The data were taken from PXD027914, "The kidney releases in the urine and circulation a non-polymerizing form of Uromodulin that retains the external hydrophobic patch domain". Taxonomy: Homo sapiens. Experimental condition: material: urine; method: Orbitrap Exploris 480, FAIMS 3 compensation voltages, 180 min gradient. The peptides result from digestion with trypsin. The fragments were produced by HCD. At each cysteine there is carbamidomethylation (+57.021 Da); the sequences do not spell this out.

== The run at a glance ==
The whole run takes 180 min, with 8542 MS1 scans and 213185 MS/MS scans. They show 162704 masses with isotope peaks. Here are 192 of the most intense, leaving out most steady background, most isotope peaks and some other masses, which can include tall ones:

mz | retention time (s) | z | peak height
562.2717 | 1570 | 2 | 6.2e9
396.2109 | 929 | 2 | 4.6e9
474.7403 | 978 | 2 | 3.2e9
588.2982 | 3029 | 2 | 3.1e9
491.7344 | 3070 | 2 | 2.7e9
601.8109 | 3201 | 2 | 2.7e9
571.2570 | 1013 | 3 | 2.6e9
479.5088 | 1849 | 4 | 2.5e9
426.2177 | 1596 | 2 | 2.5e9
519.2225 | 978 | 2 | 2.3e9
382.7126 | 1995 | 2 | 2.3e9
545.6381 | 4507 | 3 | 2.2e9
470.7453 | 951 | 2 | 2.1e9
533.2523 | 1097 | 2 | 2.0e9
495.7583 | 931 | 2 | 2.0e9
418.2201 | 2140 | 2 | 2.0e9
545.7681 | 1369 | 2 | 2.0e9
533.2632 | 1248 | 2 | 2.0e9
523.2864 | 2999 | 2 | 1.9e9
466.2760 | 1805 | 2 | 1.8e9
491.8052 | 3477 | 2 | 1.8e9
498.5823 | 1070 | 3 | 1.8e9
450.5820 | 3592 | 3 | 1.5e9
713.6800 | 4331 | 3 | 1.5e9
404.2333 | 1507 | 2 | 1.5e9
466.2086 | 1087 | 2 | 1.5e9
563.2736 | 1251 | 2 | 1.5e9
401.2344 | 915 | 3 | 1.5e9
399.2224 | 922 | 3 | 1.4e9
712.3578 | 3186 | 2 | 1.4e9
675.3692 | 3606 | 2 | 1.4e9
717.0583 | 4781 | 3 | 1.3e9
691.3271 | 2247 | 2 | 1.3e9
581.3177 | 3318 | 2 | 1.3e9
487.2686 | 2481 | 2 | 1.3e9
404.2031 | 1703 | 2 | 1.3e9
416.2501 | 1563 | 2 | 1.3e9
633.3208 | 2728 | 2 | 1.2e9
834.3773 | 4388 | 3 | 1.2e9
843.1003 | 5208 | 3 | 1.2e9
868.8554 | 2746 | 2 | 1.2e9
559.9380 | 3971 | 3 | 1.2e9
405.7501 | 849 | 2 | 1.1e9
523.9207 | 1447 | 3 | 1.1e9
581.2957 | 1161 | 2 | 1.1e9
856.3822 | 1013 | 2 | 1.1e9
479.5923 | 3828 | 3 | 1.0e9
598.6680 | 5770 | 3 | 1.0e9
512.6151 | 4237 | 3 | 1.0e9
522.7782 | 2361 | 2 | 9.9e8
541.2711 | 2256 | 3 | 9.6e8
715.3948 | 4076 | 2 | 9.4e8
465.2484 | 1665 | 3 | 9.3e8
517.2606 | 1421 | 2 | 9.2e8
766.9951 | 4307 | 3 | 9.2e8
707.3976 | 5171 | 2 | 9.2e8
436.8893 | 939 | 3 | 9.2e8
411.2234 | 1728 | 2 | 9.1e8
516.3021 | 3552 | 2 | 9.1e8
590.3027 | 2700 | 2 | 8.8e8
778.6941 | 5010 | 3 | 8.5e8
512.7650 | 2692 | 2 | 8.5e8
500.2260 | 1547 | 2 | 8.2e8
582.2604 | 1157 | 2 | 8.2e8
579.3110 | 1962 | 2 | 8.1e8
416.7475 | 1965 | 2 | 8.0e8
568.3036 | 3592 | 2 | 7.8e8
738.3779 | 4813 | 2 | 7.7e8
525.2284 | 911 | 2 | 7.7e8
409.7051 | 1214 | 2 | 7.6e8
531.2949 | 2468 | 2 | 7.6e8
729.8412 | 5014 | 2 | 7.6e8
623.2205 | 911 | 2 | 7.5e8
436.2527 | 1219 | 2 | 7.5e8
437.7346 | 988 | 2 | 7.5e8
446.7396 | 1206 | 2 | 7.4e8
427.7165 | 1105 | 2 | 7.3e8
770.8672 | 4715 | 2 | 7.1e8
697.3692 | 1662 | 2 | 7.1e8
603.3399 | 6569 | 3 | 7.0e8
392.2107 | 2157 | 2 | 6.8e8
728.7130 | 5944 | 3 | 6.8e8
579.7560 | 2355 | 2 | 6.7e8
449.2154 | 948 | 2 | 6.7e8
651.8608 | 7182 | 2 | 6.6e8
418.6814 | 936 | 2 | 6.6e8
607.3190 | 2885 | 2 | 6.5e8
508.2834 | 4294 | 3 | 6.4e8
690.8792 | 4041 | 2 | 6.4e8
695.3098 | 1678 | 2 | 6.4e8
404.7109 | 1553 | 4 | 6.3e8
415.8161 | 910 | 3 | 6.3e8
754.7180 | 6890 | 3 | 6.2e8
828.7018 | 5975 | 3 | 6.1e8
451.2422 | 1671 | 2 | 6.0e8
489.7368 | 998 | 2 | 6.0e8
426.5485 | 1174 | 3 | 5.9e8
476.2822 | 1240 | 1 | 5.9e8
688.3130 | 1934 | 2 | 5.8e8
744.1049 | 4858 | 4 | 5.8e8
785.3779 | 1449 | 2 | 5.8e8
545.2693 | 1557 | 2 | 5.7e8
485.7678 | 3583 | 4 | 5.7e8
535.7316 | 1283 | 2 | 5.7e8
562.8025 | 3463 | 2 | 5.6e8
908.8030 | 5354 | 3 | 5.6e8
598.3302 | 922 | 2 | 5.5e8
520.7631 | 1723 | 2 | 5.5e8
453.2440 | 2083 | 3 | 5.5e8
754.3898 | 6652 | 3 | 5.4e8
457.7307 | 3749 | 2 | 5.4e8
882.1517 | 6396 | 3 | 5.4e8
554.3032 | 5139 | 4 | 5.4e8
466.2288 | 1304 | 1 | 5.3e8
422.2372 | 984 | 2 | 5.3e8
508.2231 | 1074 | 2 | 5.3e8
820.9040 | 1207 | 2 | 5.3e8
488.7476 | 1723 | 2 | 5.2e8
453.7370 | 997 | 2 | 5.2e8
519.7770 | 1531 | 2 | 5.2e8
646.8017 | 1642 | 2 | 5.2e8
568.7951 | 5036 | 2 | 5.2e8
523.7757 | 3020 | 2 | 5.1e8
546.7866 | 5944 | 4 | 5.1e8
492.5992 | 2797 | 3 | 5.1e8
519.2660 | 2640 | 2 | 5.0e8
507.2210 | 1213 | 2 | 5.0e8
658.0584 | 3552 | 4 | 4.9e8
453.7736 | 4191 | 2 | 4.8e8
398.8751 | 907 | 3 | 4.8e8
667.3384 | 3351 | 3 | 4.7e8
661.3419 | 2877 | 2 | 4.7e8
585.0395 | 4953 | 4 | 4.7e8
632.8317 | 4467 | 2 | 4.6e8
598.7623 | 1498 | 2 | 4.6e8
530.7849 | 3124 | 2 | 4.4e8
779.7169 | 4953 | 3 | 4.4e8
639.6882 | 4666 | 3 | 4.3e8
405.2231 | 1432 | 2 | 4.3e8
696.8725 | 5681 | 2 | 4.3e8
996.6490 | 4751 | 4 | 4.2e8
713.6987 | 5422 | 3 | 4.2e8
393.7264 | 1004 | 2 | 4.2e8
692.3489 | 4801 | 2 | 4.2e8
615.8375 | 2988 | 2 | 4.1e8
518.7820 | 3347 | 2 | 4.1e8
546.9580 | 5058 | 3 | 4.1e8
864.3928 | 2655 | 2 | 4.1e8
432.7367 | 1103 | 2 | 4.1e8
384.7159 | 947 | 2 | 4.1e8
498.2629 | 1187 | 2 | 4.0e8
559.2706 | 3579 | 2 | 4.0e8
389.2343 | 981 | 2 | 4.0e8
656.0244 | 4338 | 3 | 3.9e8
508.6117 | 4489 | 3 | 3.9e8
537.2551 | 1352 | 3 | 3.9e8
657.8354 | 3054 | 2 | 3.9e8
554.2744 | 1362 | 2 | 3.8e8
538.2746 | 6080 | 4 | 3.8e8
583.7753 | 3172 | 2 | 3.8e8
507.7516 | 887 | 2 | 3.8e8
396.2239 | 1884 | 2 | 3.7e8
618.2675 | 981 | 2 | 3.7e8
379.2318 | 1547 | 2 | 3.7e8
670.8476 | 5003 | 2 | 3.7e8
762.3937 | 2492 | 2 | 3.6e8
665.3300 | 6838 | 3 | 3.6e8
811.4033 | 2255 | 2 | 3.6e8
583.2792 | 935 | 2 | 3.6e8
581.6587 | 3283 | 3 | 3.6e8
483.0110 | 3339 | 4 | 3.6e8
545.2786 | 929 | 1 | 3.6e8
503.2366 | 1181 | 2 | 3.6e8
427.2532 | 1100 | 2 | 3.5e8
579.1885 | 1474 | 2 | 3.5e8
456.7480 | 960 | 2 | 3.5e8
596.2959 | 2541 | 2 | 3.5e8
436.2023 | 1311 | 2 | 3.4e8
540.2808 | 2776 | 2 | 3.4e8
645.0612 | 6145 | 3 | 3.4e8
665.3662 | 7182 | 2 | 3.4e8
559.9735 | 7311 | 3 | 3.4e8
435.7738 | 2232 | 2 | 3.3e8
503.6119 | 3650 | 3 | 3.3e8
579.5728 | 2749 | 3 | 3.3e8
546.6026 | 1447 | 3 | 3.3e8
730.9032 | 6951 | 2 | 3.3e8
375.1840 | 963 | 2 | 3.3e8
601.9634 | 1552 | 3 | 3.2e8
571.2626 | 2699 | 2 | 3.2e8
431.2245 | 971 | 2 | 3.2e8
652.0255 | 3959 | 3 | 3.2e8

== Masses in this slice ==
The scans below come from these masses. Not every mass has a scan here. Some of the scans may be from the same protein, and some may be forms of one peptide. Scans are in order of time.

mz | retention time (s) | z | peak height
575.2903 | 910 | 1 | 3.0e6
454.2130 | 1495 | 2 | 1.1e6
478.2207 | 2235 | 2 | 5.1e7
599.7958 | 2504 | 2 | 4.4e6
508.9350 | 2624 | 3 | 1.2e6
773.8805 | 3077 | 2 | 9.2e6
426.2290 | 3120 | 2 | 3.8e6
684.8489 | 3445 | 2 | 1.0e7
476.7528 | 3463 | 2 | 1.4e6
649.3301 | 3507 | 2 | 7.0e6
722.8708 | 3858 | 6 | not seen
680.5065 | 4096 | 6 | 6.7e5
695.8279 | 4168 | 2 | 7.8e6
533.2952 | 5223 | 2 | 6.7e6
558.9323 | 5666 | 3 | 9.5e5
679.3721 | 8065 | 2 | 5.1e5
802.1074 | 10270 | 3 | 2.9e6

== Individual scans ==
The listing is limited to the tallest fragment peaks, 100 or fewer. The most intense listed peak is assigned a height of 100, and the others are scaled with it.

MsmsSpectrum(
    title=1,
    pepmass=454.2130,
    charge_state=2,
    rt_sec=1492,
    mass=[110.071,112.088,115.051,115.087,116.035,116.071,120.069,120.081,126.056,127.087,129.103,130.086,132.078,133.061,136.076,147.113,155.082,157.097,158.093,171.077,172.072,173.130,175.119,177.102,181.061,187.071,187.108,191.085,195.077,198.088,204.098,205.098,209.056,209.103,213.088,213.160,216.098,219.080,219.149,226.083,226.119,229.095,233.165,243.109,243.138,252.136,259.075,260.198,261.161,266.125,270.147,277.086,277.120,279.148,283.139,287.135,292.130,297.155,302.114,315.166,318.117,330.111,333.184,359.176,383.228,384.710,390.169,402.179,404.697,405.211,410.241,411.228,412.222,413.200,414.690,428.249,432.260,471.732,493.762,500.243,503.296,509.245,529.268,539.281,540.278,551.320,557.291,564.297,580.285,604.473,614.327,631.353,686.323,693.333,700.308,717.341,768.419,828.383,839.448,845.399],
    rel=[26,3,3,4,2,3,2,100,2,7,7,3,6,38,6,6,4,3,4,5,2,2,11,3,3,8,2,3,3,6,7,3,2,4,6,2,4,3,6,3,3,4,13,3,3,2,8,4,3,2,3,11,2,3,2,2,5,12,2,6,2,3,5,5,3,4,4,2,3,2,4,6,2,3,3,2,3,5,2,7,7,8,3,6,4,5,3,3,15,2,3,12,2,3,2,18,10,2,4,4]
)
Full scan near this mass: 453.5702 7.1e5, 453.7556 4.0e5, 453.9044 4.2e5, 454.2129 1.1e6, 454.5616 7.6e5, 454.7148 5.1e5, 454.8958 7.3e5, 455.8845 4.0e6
Peak labels:
y1 +N	133.061
y2 +A	204.098
b2 +QS	216.098
b3 +V	315.166
b4 +I	428.249
b5 +E	557.291
y1-H2O	115.051
y1-NH3	116.035
y2-NH3	187.071
y3-CH4SO	287.135
b2-H2O	198.088
b3-H2O	297.155
b4-H2O	410.241
b4-NH3	411.228
b5-H2O	539.281
b6-H2O	686.323
Peptide candidates:
- QSVIEM[Oxidation]AN (99%)
From: Pro-epidermal growth factor (EGF, P01133)

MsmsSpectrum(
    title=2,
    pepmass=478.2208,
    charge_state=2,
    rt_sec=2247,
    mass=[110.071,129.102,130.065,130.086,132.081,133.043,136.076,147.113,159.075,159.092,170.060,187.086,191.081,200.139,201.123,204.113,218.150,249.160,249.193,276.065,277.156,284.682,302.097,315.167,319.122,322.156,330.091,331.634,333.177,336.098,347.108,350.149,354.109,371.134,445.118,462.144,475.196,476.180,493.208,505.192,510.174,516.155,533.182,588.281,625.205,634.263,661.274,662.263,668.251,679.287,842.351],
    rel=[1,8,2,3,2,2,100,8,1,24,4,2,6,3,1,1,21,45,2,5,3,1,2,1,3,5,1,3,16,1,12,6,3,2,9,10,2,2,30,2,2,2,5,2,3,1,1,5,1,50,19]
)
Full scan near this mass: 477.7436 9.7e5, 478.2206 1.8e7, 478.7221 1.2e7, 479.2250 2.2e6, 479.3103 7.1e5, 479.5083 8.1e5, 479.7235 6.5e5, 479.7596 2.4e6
Peak labels:
y1 +K	147.113
y2 +A	218.150
y3 +D	333.177
y4 +C	493.208
y5 +W	679.287
y6 +Y	842.351
b2 +LY	277.156
y1-H2O	129.102
y1-NH3	130.086
y2-H2O	200.139
y2-NH3	201.123
y3-H2O	315.167
y4-H2O	475.196
y4-NH3	476.180
y5-H2O	661.274
y5-NH3	662.263
y5-NH3(2+)	331.634
a2	249.160
int. CD	276.065
int. YW-CO	322.156
int. YW	350.149
int. WCD	462.144
int. WCDA	533.182
int. YWCD	625.205
C(cam) immonium	133.043
Y immonium	136.076
W immonium	159.092
Peptide candidates:
- LYWCDAK (99%)
From: Pro-epidermal growth factor (EGF, P01133)

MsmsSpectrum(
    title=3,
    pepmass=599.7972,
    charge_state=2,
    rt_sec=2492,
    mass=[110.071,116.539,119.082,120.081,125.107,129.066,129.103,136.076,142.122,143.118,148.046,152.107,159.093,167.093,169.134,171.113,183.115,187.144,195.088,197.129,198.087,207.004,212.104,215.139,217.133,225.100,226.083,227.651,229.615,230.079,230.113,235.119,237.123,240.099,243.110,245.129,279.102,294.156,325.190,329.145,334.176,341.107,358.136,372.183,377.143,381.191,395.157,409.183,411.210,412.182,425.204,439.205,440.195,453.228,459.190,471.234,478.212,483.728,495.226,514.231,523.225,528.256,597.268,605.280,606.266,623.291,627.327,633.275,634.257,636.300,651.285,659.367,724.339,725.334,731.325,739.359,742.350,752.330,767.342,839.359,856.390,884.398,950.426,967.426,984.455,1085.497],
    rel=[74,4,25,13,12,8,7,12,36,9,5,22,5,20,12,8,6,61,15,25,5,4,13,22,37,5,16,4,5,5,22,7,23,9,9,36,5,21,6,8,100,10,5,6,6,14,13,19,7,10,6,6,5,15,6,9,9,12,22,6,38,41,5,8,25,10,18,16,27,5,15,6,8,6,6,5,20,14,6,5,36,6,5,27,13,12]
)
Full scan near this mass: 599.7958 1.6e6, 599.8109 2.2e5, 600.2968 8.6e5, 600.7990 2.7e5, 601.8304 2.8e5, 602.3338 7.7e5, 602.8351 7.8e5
Peak labels:
y2 +FA	237.123
y3 +P	334.176
y4 +H	471.234
y5 +G	528.256
y6 +V	627.327
y7 +D	742.350
y8 +N	856.390
y9 +Q	984.455
y10 +T	1085.497
b2 +LT	215.139
y7-H2O	724.339
y8-NH3	839.359
y9-NH3	967.426
y9-H2O(2+)	483.728
b2-H2O	197.129
b3-H2O	325.190
a2	187.144
int. GH-CO	167.093
int. GH	195.088
int. TQ-H2O	212.104
int. PF-CO	217.133
int. TQ	230.113
int. HP	235.119
int. QN	243.110
int. PF	245.129
int. VGH	294.156
int. NDV	329.145
int. QND	358.136
int. DVGH	409.183
int. GHPF	439.205
H immonium	110.071
F immonium	120.081
Peptide candidates:
- LTQNDVGHPFA (99%)
From: Pro-epidermal growth factor (EGF, P01133)

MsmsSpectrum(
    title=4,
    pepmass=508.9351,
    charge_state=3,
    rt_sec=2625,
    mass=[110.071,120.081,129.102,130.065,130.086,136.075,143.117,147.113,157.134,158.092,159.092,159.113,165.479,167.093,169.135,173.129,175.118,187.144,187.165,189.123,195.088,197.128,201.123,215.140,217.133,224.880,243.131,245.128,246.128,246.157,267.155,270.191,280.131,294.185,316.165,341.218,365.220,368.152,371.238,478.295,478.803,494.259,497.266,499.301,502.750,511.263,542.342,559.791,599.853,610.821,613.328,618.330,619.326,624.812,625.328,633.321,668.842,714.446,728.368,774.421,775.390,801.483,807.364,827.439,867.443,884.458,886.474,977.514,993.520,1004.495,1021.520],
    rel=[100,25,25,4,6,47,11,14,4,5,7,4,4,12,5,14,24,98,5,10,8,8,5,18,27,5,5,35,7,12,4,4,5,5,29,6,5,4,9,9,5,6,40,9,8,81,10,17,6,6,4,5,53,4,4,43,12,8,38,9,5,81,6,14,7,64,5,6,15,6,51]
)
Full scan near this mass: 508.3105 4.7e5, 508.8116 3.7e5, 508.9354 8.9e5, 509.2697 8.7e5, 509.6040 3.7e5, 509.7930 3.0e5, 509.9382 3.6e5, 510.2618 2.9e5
Peak labels:
y2 +VA	189.123
b2 +RL	270.191
b3 +T	371.238
b4 +Q	499.301
b6 +ND	728.368
b7 +V	827.439
b8 +G	884.458
b9 +H	1021.520
b9(2+)	511.263
b10(2+) +P	559.791
b11(2+) +F	633.321
b12(2+) +A	668.842
b8-NH3	867.443
b9-NH3	1004.495
b9-NH3(2+)	502.750
b11-NH3(2+)	624.812
a9	993.520
int. PFA	316.165
H immonium	110.071
F immonium	120.081
Peptide candidates:
- RLTQNDVGHPFAVA (99%)
From: Pro-epidermal growth factor (EGF, P01133)

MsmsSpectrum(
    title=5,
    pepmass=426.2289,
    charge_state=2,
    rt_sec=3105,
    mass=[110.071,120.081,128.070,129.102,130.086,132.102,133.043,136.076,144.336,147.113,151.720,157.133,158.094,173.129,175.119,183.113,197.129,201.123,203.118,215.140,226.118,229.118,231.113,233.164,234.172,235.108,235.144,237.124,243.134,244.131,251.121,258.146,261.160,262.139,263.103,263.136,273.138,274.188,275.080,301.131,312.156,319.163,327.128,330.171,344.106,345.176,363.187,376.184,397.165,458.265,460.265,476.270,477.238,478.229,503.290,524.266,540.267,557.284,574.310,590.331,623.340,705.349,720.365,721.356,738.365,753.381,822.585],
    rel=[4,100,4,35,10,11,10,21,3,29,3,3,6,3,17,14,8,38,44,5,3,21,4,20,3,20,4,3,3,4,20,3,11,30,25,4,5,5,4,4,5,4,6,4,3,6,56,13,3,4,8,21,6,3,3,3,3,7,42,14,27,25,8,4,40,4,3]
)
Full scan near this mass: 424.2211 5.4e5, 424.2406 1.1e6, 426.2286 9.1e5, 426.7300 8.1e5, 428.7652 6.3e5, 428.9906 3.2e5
Peak labels:
y1 +K	147.113
y2 +D	262.139
y3 +T	363.187
y4 +L	476.270
y5 +F	623.340
y6 +D	738.365
b2 +ID	229.118
b3 +F	376.184
b6 +LTD	705.349
y1-H2O	129.102
y1-NH3	130.086
y2-H2O	244.131
y3-H2O	345.176
y4-H2O	458.265
a2	201.123
int. LT-H2O	197.129
int. LT	215.140
int. FL-CO	233.164
int. DF-CO	235.108
int. FL	261.160
int. DF	263.103
F immonium	120.081
Peptide candidates:
- IDFLTDK (99%)
From: Pro-epidermal growth factor (EGF, P01133)

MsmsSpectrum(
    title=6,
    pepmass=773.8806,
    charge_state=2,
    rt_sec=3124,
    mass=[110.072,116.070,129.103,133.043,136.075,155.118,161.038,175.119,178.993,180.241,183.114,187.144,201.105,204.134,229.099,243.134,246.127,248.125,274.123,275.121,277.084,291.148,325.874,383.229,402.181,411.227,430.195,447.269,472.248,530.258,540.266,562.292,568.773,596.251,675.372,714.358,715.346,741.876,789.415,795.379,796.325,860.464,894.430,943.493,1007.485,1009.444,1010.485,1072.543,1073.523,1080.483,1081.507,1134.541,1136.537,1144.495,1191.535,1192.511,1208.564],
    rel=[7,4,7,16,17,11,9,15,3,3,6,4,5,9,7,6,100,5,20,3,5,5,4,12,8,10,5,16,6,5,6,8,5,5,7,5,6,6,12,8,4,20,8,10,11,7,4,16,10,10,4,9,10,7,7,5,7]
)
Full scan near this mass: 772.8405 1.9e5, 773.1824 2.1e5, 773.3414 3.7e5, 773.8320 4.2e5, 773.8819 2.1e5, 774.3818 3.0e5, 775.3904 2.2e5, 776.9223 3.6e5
Peak labels:
y1 +R	175.119
y4 +GSK	447.269
y5 +D	562.292
y6 +L	675.372
y7 +N	789.415
y8 +A	860.464
y9 +M[Oxidation]	1007.485
y10 +E	1136.537
y10(2+)	568.773
b4	411.227
b5 +E	540.266
y9-CH4SO	943.493
y10-CH4SO	1072.543
a4	383.229
p-CH4SO(2+)	741.876
Peptide candidates:
- [Gln->pyro-Glu]-QSVIEM[Oxidation]ANLDGSKR (99%)
From: Pro-epidermal growth factor (EGF, P01133)

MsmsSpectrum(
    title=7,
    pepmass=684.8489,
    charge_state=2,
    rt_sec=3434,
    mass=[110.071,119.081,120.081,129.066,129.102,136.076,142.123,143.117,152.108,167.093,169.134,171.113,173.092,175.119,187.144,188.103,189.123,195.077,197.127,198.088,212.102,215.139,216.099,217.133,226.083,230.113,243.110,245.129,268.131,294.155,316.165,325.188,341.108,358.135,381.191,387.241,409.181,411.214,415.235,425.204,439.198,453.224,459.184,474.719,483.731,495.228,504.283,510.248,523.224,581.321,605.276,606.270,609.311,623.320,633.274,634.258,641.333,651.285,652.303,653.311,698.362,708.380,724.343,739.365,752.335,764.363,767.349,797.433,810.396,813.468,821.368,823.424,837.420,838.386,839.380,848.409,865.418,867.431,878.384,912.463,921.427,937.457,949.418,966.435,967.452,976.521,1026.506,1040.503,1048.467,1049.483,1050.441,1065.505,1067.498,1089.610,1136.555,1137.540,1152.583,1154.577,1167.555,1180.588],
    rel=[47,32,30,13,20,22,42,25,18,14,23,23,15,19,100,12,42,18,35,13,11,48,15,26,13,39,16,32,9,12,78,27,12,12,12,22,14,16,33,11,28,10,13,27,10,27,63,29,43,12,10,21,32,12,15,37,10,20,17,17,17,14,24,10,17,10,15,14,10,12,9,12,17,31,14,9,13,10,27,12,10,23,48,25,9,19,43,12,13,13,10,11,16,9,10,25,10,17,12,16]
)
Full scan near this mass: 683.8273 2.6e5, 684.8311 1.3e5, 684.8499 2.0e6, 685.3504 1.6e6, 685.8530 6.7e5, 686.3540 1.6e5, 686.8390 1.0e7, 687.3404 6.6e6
Against scan 4, the neutral mass is about 156.10 Da lighter. Shared peaks include scan 4's y2. Shifted by that mass: scan 4's b3 to 215.139 (b2 here), b9 to 865.418 (b8 here).
Peak labels:
y2 +VA	189.123
y5 +PFA	504.283
y6 +H	641.333
y7 +G	698.362
y8 +V	797.433
y9 +D	912.463
y10 +N	1026.506
y11 +Q	1154.577
b2 +LT	215.139
b8	865.418
b11 +PFA	1180.588
y2-H2O	171.113
y11-H2O	1136.555
y11-NH3	1137.540
b2-H2O	197.127
b3-H2O	325.188
a2	187.144
a8	837.420
a11	1152.583
int. VGH	294.155
int. PFA	316.165
int. QND	358.135
int. DVGH	409.181
int. PFAV	415.235
int. HPFA	453.224
int. TQND	459.184
H immonium	110.071
F immonium	120.081
Peptide candidates:
- LTQNDVGHPFAVA (99%)
From: Pro-epidermal growth factor (EGF, P01133)

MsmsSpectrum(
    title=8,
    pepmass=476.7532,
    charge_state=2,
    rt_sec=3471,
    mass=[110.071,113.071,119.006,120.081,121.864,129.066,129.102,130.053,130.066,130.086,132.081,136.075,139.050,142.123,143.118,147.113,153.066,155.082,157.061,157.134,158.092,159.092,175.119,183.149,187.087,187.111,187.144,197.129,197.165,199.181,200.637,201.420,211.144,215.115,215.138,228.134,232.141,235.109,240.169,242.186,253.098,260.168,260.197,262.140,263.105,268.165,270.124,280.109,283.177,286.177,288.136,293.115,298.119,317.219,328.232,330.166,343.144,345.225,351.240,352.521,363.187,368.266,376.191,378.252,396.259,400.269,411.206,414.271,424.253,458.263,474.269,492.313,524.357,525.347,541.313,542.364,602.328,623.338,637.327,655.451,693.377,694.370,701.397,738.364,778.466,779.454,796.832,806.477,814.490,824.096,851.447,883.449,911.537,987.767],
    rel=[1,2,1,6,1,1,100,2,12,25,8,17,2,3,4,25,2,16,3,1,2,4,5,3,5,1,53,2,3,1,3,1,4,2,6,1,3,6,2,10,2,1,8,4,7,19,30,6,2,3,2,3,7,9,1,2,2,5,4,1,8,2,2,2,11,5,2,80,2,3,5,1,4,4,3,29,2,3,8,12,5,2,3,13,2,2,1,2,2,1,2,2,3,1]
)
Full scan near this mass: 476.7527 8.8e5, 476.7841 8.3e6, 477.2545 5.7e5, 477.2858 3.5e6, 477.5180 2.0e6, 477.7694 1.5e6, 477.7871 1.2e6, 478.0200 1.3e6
Relative to scan 5, this peptide measures about 101.05 Da heavier. The peaks in common include scan 5's y1, y2, y3, y5 and y6. Shifted by that mass: scan 5's b2 to 330.166 (b3 here).
Peak labels:
y1 +K	147.113
y2 +D	262.140
y3 +T	363.187
y5 +FL	623.338
y6 +D	738.364
y7 +I	851.447
b2 +TI	215.138
b3 +D	330.166
y1-H2O	129.102
y1-NH3	130.086
y4-H2O	458.263
b2-H2O	197.129
a2	187.144
F immonium	120.081
Peptide candidates:
- TIDFLTDK (99%)
From: Pro-epidermal growth factor (EGF, P01133)

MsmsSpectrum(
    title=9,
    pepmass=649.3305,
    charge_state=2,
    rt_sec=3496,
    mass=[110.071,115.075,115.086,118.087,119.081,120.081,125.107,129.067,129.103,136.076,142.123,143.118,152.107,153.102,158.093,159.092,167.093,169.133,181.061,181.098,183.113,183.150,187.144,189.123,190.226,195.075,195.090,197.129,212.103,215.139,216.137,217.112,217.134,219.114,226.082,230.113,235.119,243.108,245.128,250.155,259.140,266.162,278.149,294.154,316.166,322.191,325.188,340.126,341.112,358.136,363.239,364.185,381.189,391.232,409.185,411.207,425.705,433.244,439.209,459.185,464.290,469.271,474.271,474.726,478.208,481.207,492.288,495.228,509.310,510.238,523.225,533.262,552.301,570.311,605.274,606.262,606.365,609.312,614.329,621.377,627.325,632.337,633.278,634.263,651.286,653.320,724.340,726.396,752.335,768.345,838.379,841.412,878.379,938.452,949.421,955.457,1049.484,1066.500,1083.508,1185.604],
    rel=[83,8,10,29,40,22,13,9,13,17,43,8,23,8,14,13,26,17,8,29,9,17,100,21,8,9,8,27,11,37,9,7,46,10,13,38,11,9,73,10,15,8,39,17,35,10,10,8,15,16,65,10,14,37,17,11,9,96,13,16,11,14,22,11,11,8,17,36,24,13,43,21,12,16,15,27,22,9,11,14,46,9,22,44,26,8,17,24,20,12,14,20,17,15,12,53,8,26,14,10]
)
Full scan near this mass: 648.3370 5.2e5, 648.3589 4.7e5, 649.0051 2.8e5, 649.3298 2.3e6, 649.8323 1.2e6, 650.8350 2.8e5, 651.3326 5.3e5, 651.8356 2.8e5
Against scan 7, this peptide measures about 71.04 Da lighter. Recurring here: scan 7's b2. Moved by the same mass: that scan's y2 to 118.087 (y1 here), y5 to 433.244 (y4 here), y7 to 627.325 (y6 here), y8 to 726.396 (y7 here), y9 to 841.412 (y8 here).
Peak labels:
y1 +V	118.087
y2 +A	189.123
y4 +PF	433.244
y5 +H	570.311
y6 +G	627.325
y7 +V	726.396
y8 +D	841.412
y9 +N	955.457
y10 +Q	1083.508
b2 +LT	215.139
y9-NH3	938.452
y10-NH3	1066.500
y10-H2O(2+)	533.262
b2-H2O	197.129
b3-H2O	325.188
b6-H2O	653.320
a2	187.144
int. VGH	294.154
int. PFA	316.166
int. QND	358.136
int. DVGH	409.185
int. GHPF	439.209
int. TQND	459.185
H immonium	110.071
F immonium	120.081
Peptide candidates:
- LTQNDVGHPFAV (99%)
From: Pro-epidermal growth factor (EGF, P01133)

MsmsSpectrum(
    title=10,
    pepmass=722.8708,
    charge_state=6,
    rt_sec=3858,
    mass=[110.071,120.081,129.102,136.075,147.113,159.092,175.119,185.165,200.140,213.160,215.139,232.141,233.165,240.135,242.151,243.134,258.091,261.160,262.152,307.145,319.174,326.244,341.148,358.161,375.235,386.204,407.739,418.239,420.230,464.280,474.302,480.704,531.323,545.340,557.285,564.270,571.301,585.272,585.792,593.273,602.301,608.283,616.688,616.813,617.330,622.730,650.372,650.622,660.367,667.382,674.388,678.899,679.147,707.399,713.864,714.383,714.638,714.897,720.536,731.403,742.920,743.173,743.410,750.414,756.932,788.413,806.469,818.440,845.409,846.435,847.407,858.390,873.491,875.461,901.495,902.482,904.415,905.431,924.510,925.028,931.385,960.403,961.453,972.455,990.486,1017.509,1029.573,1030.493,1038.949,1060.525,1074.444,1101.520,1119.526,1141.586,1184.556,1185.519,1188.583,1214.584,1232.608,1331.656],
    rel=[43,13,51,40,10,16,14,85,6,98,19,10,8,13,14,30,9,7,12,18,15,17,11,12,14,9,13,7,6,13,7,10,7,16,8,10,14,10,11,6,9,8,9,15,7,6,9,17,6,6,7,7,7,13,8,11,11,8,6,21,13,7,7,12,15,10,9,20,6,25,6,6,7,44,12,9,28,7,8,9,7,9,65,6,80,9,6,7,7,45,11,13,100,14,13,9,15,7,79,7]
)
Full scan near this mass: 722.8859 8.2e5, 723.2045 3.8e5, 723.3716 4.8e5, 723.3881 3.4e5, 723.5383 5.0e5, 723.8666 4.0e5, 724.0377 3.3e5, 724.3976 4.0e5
Peak labels:
y1 +K	147.113
y2 +C	307.145
y3 +I	420.230
y4 +H	557.285
y8	960.403
y8(2+)	480.704
y9 +N	1074.444
b7	788.413
b8 +L	901.495
b9 +K	1029.573
b13(2+)	707.399
b14(2+) +V	756.932
b15(2+) +V	806.469
b17(3+) +VH	616.688
y1-H2O	129.102
b2-NH3(2+)	120.081
H immonium	110.071
Y immonium	136.075
Peptide candidates:
- VRLQGSM[Oxidation]LKPSSLVVVHPLAKPGADPCLYQNGGCEHICK (90%)
From: Pro-epidermal growth factor (EGF, P01133)

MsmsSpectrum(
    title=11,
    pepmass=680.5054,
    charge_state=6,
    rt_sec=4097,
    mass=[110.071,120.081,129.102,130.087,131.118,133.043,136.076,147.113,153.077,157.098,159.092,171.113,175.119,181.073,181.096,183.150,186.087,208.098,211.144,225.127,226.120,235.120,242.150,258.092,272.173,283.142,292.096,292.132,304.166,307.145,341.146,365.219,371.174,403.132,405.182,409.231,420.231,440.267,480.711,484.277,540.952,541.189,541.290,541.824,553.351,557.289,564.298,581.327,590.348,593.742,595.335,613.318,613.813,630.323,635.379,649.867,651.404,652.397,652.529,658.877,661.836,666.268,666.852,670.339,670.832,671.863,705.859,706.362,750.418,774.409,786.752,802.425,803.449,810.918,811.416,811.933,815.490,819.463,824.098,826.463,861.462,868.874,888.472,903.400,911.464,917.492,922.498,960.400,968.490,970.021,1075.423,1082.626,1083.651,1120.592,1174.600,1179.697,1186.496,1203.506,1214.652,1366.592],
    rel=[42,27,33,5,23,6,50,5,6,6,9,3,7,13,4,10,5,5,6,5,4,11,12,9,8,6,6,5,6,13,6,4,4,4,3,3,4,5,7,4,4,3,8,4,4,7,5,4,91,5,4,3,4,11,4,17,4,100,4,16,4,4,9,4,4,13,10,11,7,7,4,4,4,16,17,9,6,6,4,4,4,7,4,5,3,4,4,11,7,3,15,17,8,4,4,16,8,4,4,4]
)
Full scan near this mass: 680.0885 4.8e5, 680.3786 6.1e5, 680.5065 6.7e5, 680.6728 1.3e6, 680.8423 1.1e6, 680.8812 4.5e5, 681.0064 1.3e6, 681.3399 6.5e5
Peak labels:
y1 +K	147.113
y2 +C	307.145
y3 +I	420.231
y4 +H	557.289
y8	960.400
y8(2+)	480.711
y9 +N[Deamidated]	1075.423
y10 +Q	1203.506
y14(2+)	868.874
b2 +LQ	242.150
b6	630.323
b33(3+)	1174.600
y1-H2O	129.102
y1-NH3	130.087
y10-NH3(2+)	593.742
b2-NH3	225.127
int. GADP	341.146
int. PCL	371.174
int. PSSLV	484.277
H immonium	110.071
C(cam) immonium	133.043
Y immonium	136.076
Peptide candidates:
- LQGSMLKPSSLVVVHPLAKP[Oxidation]GADPCLYQN[Deamidated]GGCEHICK (45%)
- LQGSM[Oxidation]LKPSSLVVVHPLAKPGADPCLYQN[Deamidated]GGCEHICK (35%)
Too few site-determining ions to place the modification firmly.
From: Pro-epidermal growth factor (EGF, P01133), if the peptide is right

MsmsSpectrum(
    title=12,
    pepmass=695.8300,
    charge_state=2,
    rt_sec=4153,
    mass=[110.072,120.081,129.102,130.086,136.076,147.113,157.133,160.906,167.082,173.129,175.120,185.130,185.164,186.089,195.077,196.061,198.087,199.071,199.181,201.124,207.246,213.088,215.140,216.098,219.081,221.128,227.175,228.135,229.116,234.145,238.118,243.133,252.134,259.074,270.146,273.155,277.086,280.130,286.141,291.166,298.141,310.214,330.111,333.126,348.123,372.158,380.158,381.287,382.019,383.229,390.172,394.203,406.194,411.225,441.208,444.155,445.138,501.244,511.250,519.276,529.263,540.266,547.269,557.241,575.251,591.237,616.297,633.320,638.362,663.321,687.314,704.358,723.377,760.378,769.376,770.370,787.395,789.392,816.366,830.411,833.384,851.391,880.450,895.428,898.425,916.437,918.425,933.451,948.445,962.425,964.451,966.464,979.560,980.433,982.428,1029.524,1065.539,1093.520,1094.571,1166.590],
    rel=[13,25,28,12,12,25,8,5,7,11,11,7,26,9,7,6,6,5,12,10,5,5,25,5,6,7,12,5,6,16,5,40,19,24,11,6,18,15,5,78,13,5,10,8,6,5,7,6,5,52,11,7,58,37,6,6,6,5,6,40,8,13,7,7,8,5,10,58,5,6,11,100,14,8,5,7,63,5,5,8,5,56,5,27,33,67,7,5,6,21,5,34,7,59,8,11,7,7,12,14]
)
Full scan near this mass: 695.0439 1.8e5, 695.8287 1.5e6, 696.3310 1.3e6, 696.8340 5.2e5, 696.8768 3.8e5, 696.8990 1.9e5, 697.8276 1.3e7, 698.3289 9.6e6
Compared with scan 6, this peptide measures about 156.10 Da lighter. The peaks in common include scan 6's b4 and b5. Shifted by that mass: that scan's y4 to 291.166 (y3 here), y5 to 406.194 (y4 here), y6 to 519.276 (y5 here), y7 to 633.320 (y6 here), y8 to 704.358 (y7 here).
Peak labels:
y1 +K	147.113
y2 +S	234.145
y3 +G	291.166
y4 +D	406.194
y5 +L	519.276
y6 +N	633.320
y7 +A	704.358
y8 +M[Oxidation]	851.391
y9 +E	980.433
y10 +I	1093.520
y10(2+)	547.269
b2 +[Gln->pyro-Glu]-QS	199.071
b3 +V	298.141
b4 +I	411.225
b5 +E	540.266
y1-H2O	129.102
y1-NH3	130.086
y3-H2O	273.155
y6-NH3	616.297
y8-CH4SO	787.395
y8-H2O	833.384
y9-CH4SO	916.437
y9-H2O	962.425
y10-CH4SO	1029.524
b3-H2O	280.130
b4-NH3	394.203
a3	270.146
a4	383.229
int. AN	186.089
int. LD-CO	201.124
int. IE-CO	215.140
int. M[Oxidation]A	219.081
int. NL	228.135
int. LD	229.116
int. IE	243.133
int. EM[Oxidation]-H2O	259.074
int. EM[Oxidation]	277.086
int. LDG	286.141
int. EM[Oxidation]A-H2O	330.111
int. EM[Oxidation]A	348.123
int. IEM[Oxidation]-H2O	372.158
int. IEM[Oxidation]	390.172
Peptide candidates:
- [Gln->pyro-Glu]-QSVIEM[Oxidation]ANLDGSK (99%)
From: Pro-epidermal growth factor (EGF, P01133)

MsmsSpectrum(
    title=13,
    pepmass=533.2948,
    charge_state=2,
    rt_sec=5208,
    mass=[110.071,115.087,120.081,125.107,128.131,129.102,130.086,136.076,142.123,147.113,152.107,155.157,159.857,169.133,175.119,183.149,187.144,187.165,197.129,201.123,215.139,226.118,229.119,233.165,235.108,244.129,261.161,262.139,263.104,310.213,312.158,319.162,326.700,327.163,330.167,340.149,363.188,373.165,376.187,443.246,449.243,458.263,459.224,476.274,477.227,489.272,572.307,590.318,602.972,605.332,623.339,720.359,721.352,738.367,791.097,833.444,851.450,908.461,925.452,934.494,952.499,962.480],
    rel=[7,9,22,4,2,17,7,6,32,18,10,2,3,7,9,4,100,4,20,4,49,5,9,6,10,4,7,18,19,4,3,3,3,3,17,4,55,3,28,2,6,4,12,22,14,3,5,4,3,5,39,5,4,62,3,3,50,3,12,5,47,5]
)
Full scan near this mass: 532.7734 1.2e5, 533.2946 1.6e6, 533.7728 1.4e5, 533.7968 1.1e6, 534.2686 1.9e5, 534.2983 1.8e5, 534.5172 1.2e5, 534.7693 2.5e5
Compared with scan 8, this peptide measures about 113.08 Da heavier. Shared peaks include scan 8's y1, y2, y3, y5, y6 and y7. Moved by the same mass: that scan's b3 to 443.246 (b4 here).
Peak labels:
y1 +K	147.113
y2 +D	262.139
y3 +T	363.188
y4 +L	476.274
y5 +F	623.339
y6 +D	738.367
y7 +I	851.450
y8 +T	952.499
b2 +IT	215.139
b4 +ID	443.246
b5 +F	590.318
y1-H2O	129.102
y1-NH3	130.086
y2-H2O	244.129
y4-H2O	458.263
y5-H2O	605.332
y6-H2O	720.359
y7-H2O	833.444
y8-H2O	934.494
b2-H2O	197.129
b3-H2O	310.213
b5-H2O	572.307
a2	187.144
int. ID-CO	201.123
int. ID	229.119
int. FL-CO	233.165
int. DF-CO	235.108
int. FL	261.161
int. DF	263.104
int. TID-H2O	312.158
int. TID	330.167
int. IDF	376.187
int. IDFL	489.272
F immonium	120.081
Peptide candidates:
- ITIDFLTDK (99%)
From: Pro-epidermal growth factor (EGF, P01133)

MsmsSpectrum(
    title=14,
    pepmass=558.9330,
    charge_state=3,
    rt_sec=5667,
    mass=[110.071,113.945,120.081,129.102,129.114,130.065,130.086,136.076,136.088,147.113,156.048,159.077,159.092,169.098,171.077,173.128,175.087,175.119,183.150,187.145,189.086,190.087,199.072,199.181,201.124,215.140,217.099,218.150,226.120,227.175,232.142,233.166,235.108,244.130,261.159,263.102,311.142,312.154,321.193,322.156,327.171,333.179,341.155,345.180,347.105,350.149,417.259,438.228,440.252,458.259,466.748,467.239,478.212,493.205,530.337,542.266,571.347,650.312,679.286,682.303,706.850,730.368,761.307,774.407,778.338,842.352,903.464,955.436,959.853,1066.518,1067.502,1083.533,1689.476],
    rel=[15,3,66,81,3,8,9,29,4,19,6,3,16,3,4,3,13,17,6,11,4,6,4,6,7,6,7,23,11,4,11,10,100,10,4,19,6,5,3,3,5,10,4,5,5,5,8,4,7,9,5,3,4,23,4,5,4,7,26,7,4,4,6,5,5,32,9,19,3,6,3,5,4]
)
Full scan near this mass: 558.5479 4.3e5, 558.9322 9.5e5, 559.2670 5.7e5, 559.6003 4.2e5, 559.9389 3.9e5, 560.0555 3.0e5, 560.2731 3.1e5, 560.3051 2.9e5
Against scan 2, the neutral mass is about 719.35 Da heavier. Shared peaks include that scan's y1, y2, y3, y4, y5 and y6.
Peak labels:
y1 +K	147.113
y2 +A	218.150
y3 +D	333.179
y4 +C	493.205
y5 +W	679.286
y6 +Y	842.352
y7 +L	955.436
y7(2+)	478.212
y8 +K	1083.533
y8(2+)	542.266
y10(2+) +TD	650.312
y11(2+) +L	706.850
b2 +DF	263.102
y1-H2O	129.102
y1-NH3	130.086
y2-NH3	201.124
y8-NH3	1066.518
a2	235.108
int. LT-CO	187.145
int. LT	215.140
int. FL-CO	233.166
int. DK	244.130
int. FL	261.159
int. YW-CO	322.156
int. CDA	347.105
int. YW	350.149
int. LTDK	458.259
F immonium	120.081
Y immonium	136.076
W immonium	159.092
Peptide candidates:
- DFLTDKLYWCDAK (99%)
From: Pro-epidermal growth factor (EGF, P01133)

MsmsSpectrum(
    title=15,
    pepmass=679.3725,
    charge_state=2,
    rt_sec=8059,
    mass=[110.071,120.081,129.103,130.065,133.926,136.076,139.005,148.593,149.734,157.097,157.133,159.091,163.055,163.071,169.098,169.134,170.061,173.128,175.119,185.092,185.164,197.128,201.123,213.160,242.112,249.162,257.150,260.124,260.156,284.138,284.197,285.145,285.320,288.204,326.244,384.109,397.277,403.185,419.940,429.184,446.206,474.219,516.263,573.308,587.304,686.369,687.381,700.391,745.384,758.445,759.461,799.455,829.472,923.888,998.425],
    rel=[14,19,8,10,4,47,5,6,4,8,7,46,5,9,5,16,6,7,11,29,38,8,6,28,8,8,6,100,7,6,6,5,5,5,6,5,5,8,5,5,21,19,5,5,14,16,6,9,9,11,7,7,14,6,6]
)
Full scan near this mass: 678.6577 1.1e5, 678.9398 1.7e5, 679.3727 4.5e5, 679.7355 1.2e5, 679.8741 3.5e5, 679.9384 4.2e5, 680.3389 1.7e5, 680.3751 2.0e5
Peak labels:
y2 +SG	163.071
y3 +P	260.124
y4 +W	446.206
b2 +LV	213.160
b3 +I	326.244
b4 +A	397.277
b7 +SSD	686.369
b8 +L	799.455
y3-H2O	242.112
a2	185.164
int. PS-CO	157.097
int. PS	185.092
int. WP	284.138
int. VIA	284.197
int. SSDL	403.185
W immonium	159.091
Peptide candidates:
- LVIASSDLIWPSG (99%)
From: Pro-epidermal growth factor (EGF, P01133)

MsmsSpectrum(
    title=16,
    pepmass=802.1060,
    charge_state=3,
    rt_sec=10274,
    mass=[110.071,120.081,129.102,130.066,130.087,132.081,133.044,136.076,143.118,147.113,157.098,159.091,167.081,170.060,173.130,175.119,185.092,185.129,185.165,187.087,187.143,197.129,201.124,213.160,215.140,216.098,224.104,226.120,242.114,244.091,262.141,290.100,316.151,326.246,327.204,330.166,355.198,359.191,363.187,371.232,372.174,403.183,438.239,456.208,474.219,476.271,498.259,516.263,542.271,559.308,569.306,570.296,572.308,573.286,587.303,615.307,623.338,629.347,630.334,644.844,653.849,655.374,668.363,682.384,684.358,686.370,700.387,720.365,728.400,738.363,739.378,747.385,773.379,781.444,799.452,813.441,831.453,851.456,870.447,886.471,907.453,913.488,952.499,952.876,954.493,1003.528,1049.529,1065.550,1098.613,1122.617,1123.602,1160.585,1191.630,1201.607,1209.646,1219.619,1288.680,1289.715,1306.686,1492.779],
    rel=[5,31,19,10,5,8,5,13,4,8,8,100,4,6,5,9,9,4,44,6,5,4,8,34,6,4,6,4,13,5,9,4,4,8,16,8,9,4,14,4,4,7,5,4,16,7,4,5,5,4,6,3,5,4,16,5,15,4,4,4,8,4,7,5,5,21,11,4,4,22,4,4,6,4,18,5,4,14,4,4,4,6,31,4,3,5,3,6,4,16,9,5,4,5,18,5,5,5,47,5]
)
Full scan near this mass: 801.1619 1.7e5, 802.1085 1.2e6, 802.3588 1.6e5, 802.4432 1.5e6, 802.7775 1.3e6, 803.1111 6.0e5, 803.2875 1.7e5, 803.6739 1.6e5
Compared with scan 15, the neutral mass is about 1046.57 Da heavier. Recurring here: that scan's b2, b3, b7 and b8. Shifted by that mass: that scan's y2 to 1209.646 (y11 here), y3 to 1306.686 (y12 here), y4 to 1492.779 (y13 here).
Peak labels:
y1 +K	147.113
y2 +D	262.141
y3 +T	363.187
y4 +L	476.271
y5 +F	623.338
y6 +D	738.363
y7 +I	851.456
y8 +T	952.499
y10 +GI	1122.617
y11 +S	1209.646
y12 +P	1306.686
y12(2+)	653.849
y13 +W	1492.779
b2 +LV	213.160
b3 +I	326.246
b7	686.370
b8 +L	799.452
b10 +IW	1098.613
y1-H2O	129.102
y1-NH3	130.087
y6-H2O	720.365
y11-H2O	1191.630
y12-H2O	1288.680
y12-H2O(2+)	644.844
b7-H2O	668.363
b8-H2O	781.444
a2	185.165
int. PS-CO	157.098
int. PS-H2O	167.081
int. PS	185.092
int. IA	185.129
int. IT-CO	187.143
int. IT-H2O	197.129
int. IT	215.140
int. PSG-H2O	224.104
int. PSG	242.114
int. SSD	290.100
int. SDL	316.151
int. TID	330.166
int. PSGI	355.198
int. IASS	359.191
int. VIAS	371.232
int. SSDL	403.183
F immonium	120.081
W immonium	159.091
Peptide candidates:
- LVIASSDLIWPSGITIDFLTDK (99%)
From: Pro-epidermal growth factor (EGF, P01133)

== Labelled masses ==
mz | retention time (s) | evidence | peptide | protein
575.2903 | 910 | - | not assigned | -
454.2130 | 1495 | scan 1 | QSVIEM[Oxidation]AN | EGF
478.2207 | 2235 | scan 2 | LYWCDAK | EGF
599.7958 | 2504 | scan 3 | LTQNDVGHPFA | EGF
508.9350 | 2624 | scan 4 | RLTQNDVGHPFAVA | EGF
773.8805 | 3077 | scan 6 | [Gln->pyro-Glu]-QSVIEM[Oxidation]ANLDGSKR | EGF
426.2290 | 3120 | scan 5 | IDFLTDK | EGF
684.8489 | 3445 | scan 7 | LTQNDVGHPFAVA | EGF
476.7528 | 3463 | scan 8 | TIDFLTDK | EGF
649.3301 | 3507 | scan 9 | LTQNDVGHPFAV | EGF
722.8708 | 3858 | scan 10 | VRLQGSM[Oxidation]LKPSSLVVVHPLAKPGADPCLYQNGGCEHICK | EGF
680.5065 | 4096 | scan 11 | LQGSMLKPSSLVVVHPLAKP[Oxidation]GADPCLYQN[Deamidated]GGCEHICK (only a guess) | EGF, if the peptide is right
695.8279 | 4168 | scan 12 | [Gln->pyro-Glu]-QSVIEM[Oxidation]ANLDGSK | EGF
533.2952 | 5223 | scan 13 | ITIDFLTDK | EGF
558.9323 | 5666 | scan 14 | DFLTDKLYWCDAK | EGF
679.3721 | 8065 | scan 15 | LVIASSDLIWPSG | EGF
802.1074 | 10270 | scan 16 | LVIASSDLIWPSGITIDFLTDK | EGF

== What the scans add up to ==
- Scans 1, 2, 3, 4, 5, 6, 7, 8, 9, 10, 12, 13, 14, 15 and 16: 15 peptides of Pro-epidermal growth factor (EGF, P01133). These scans cover residues 634-676, 678-691 and 719-757 of its 1207 residues. Scan 11 may belong here too.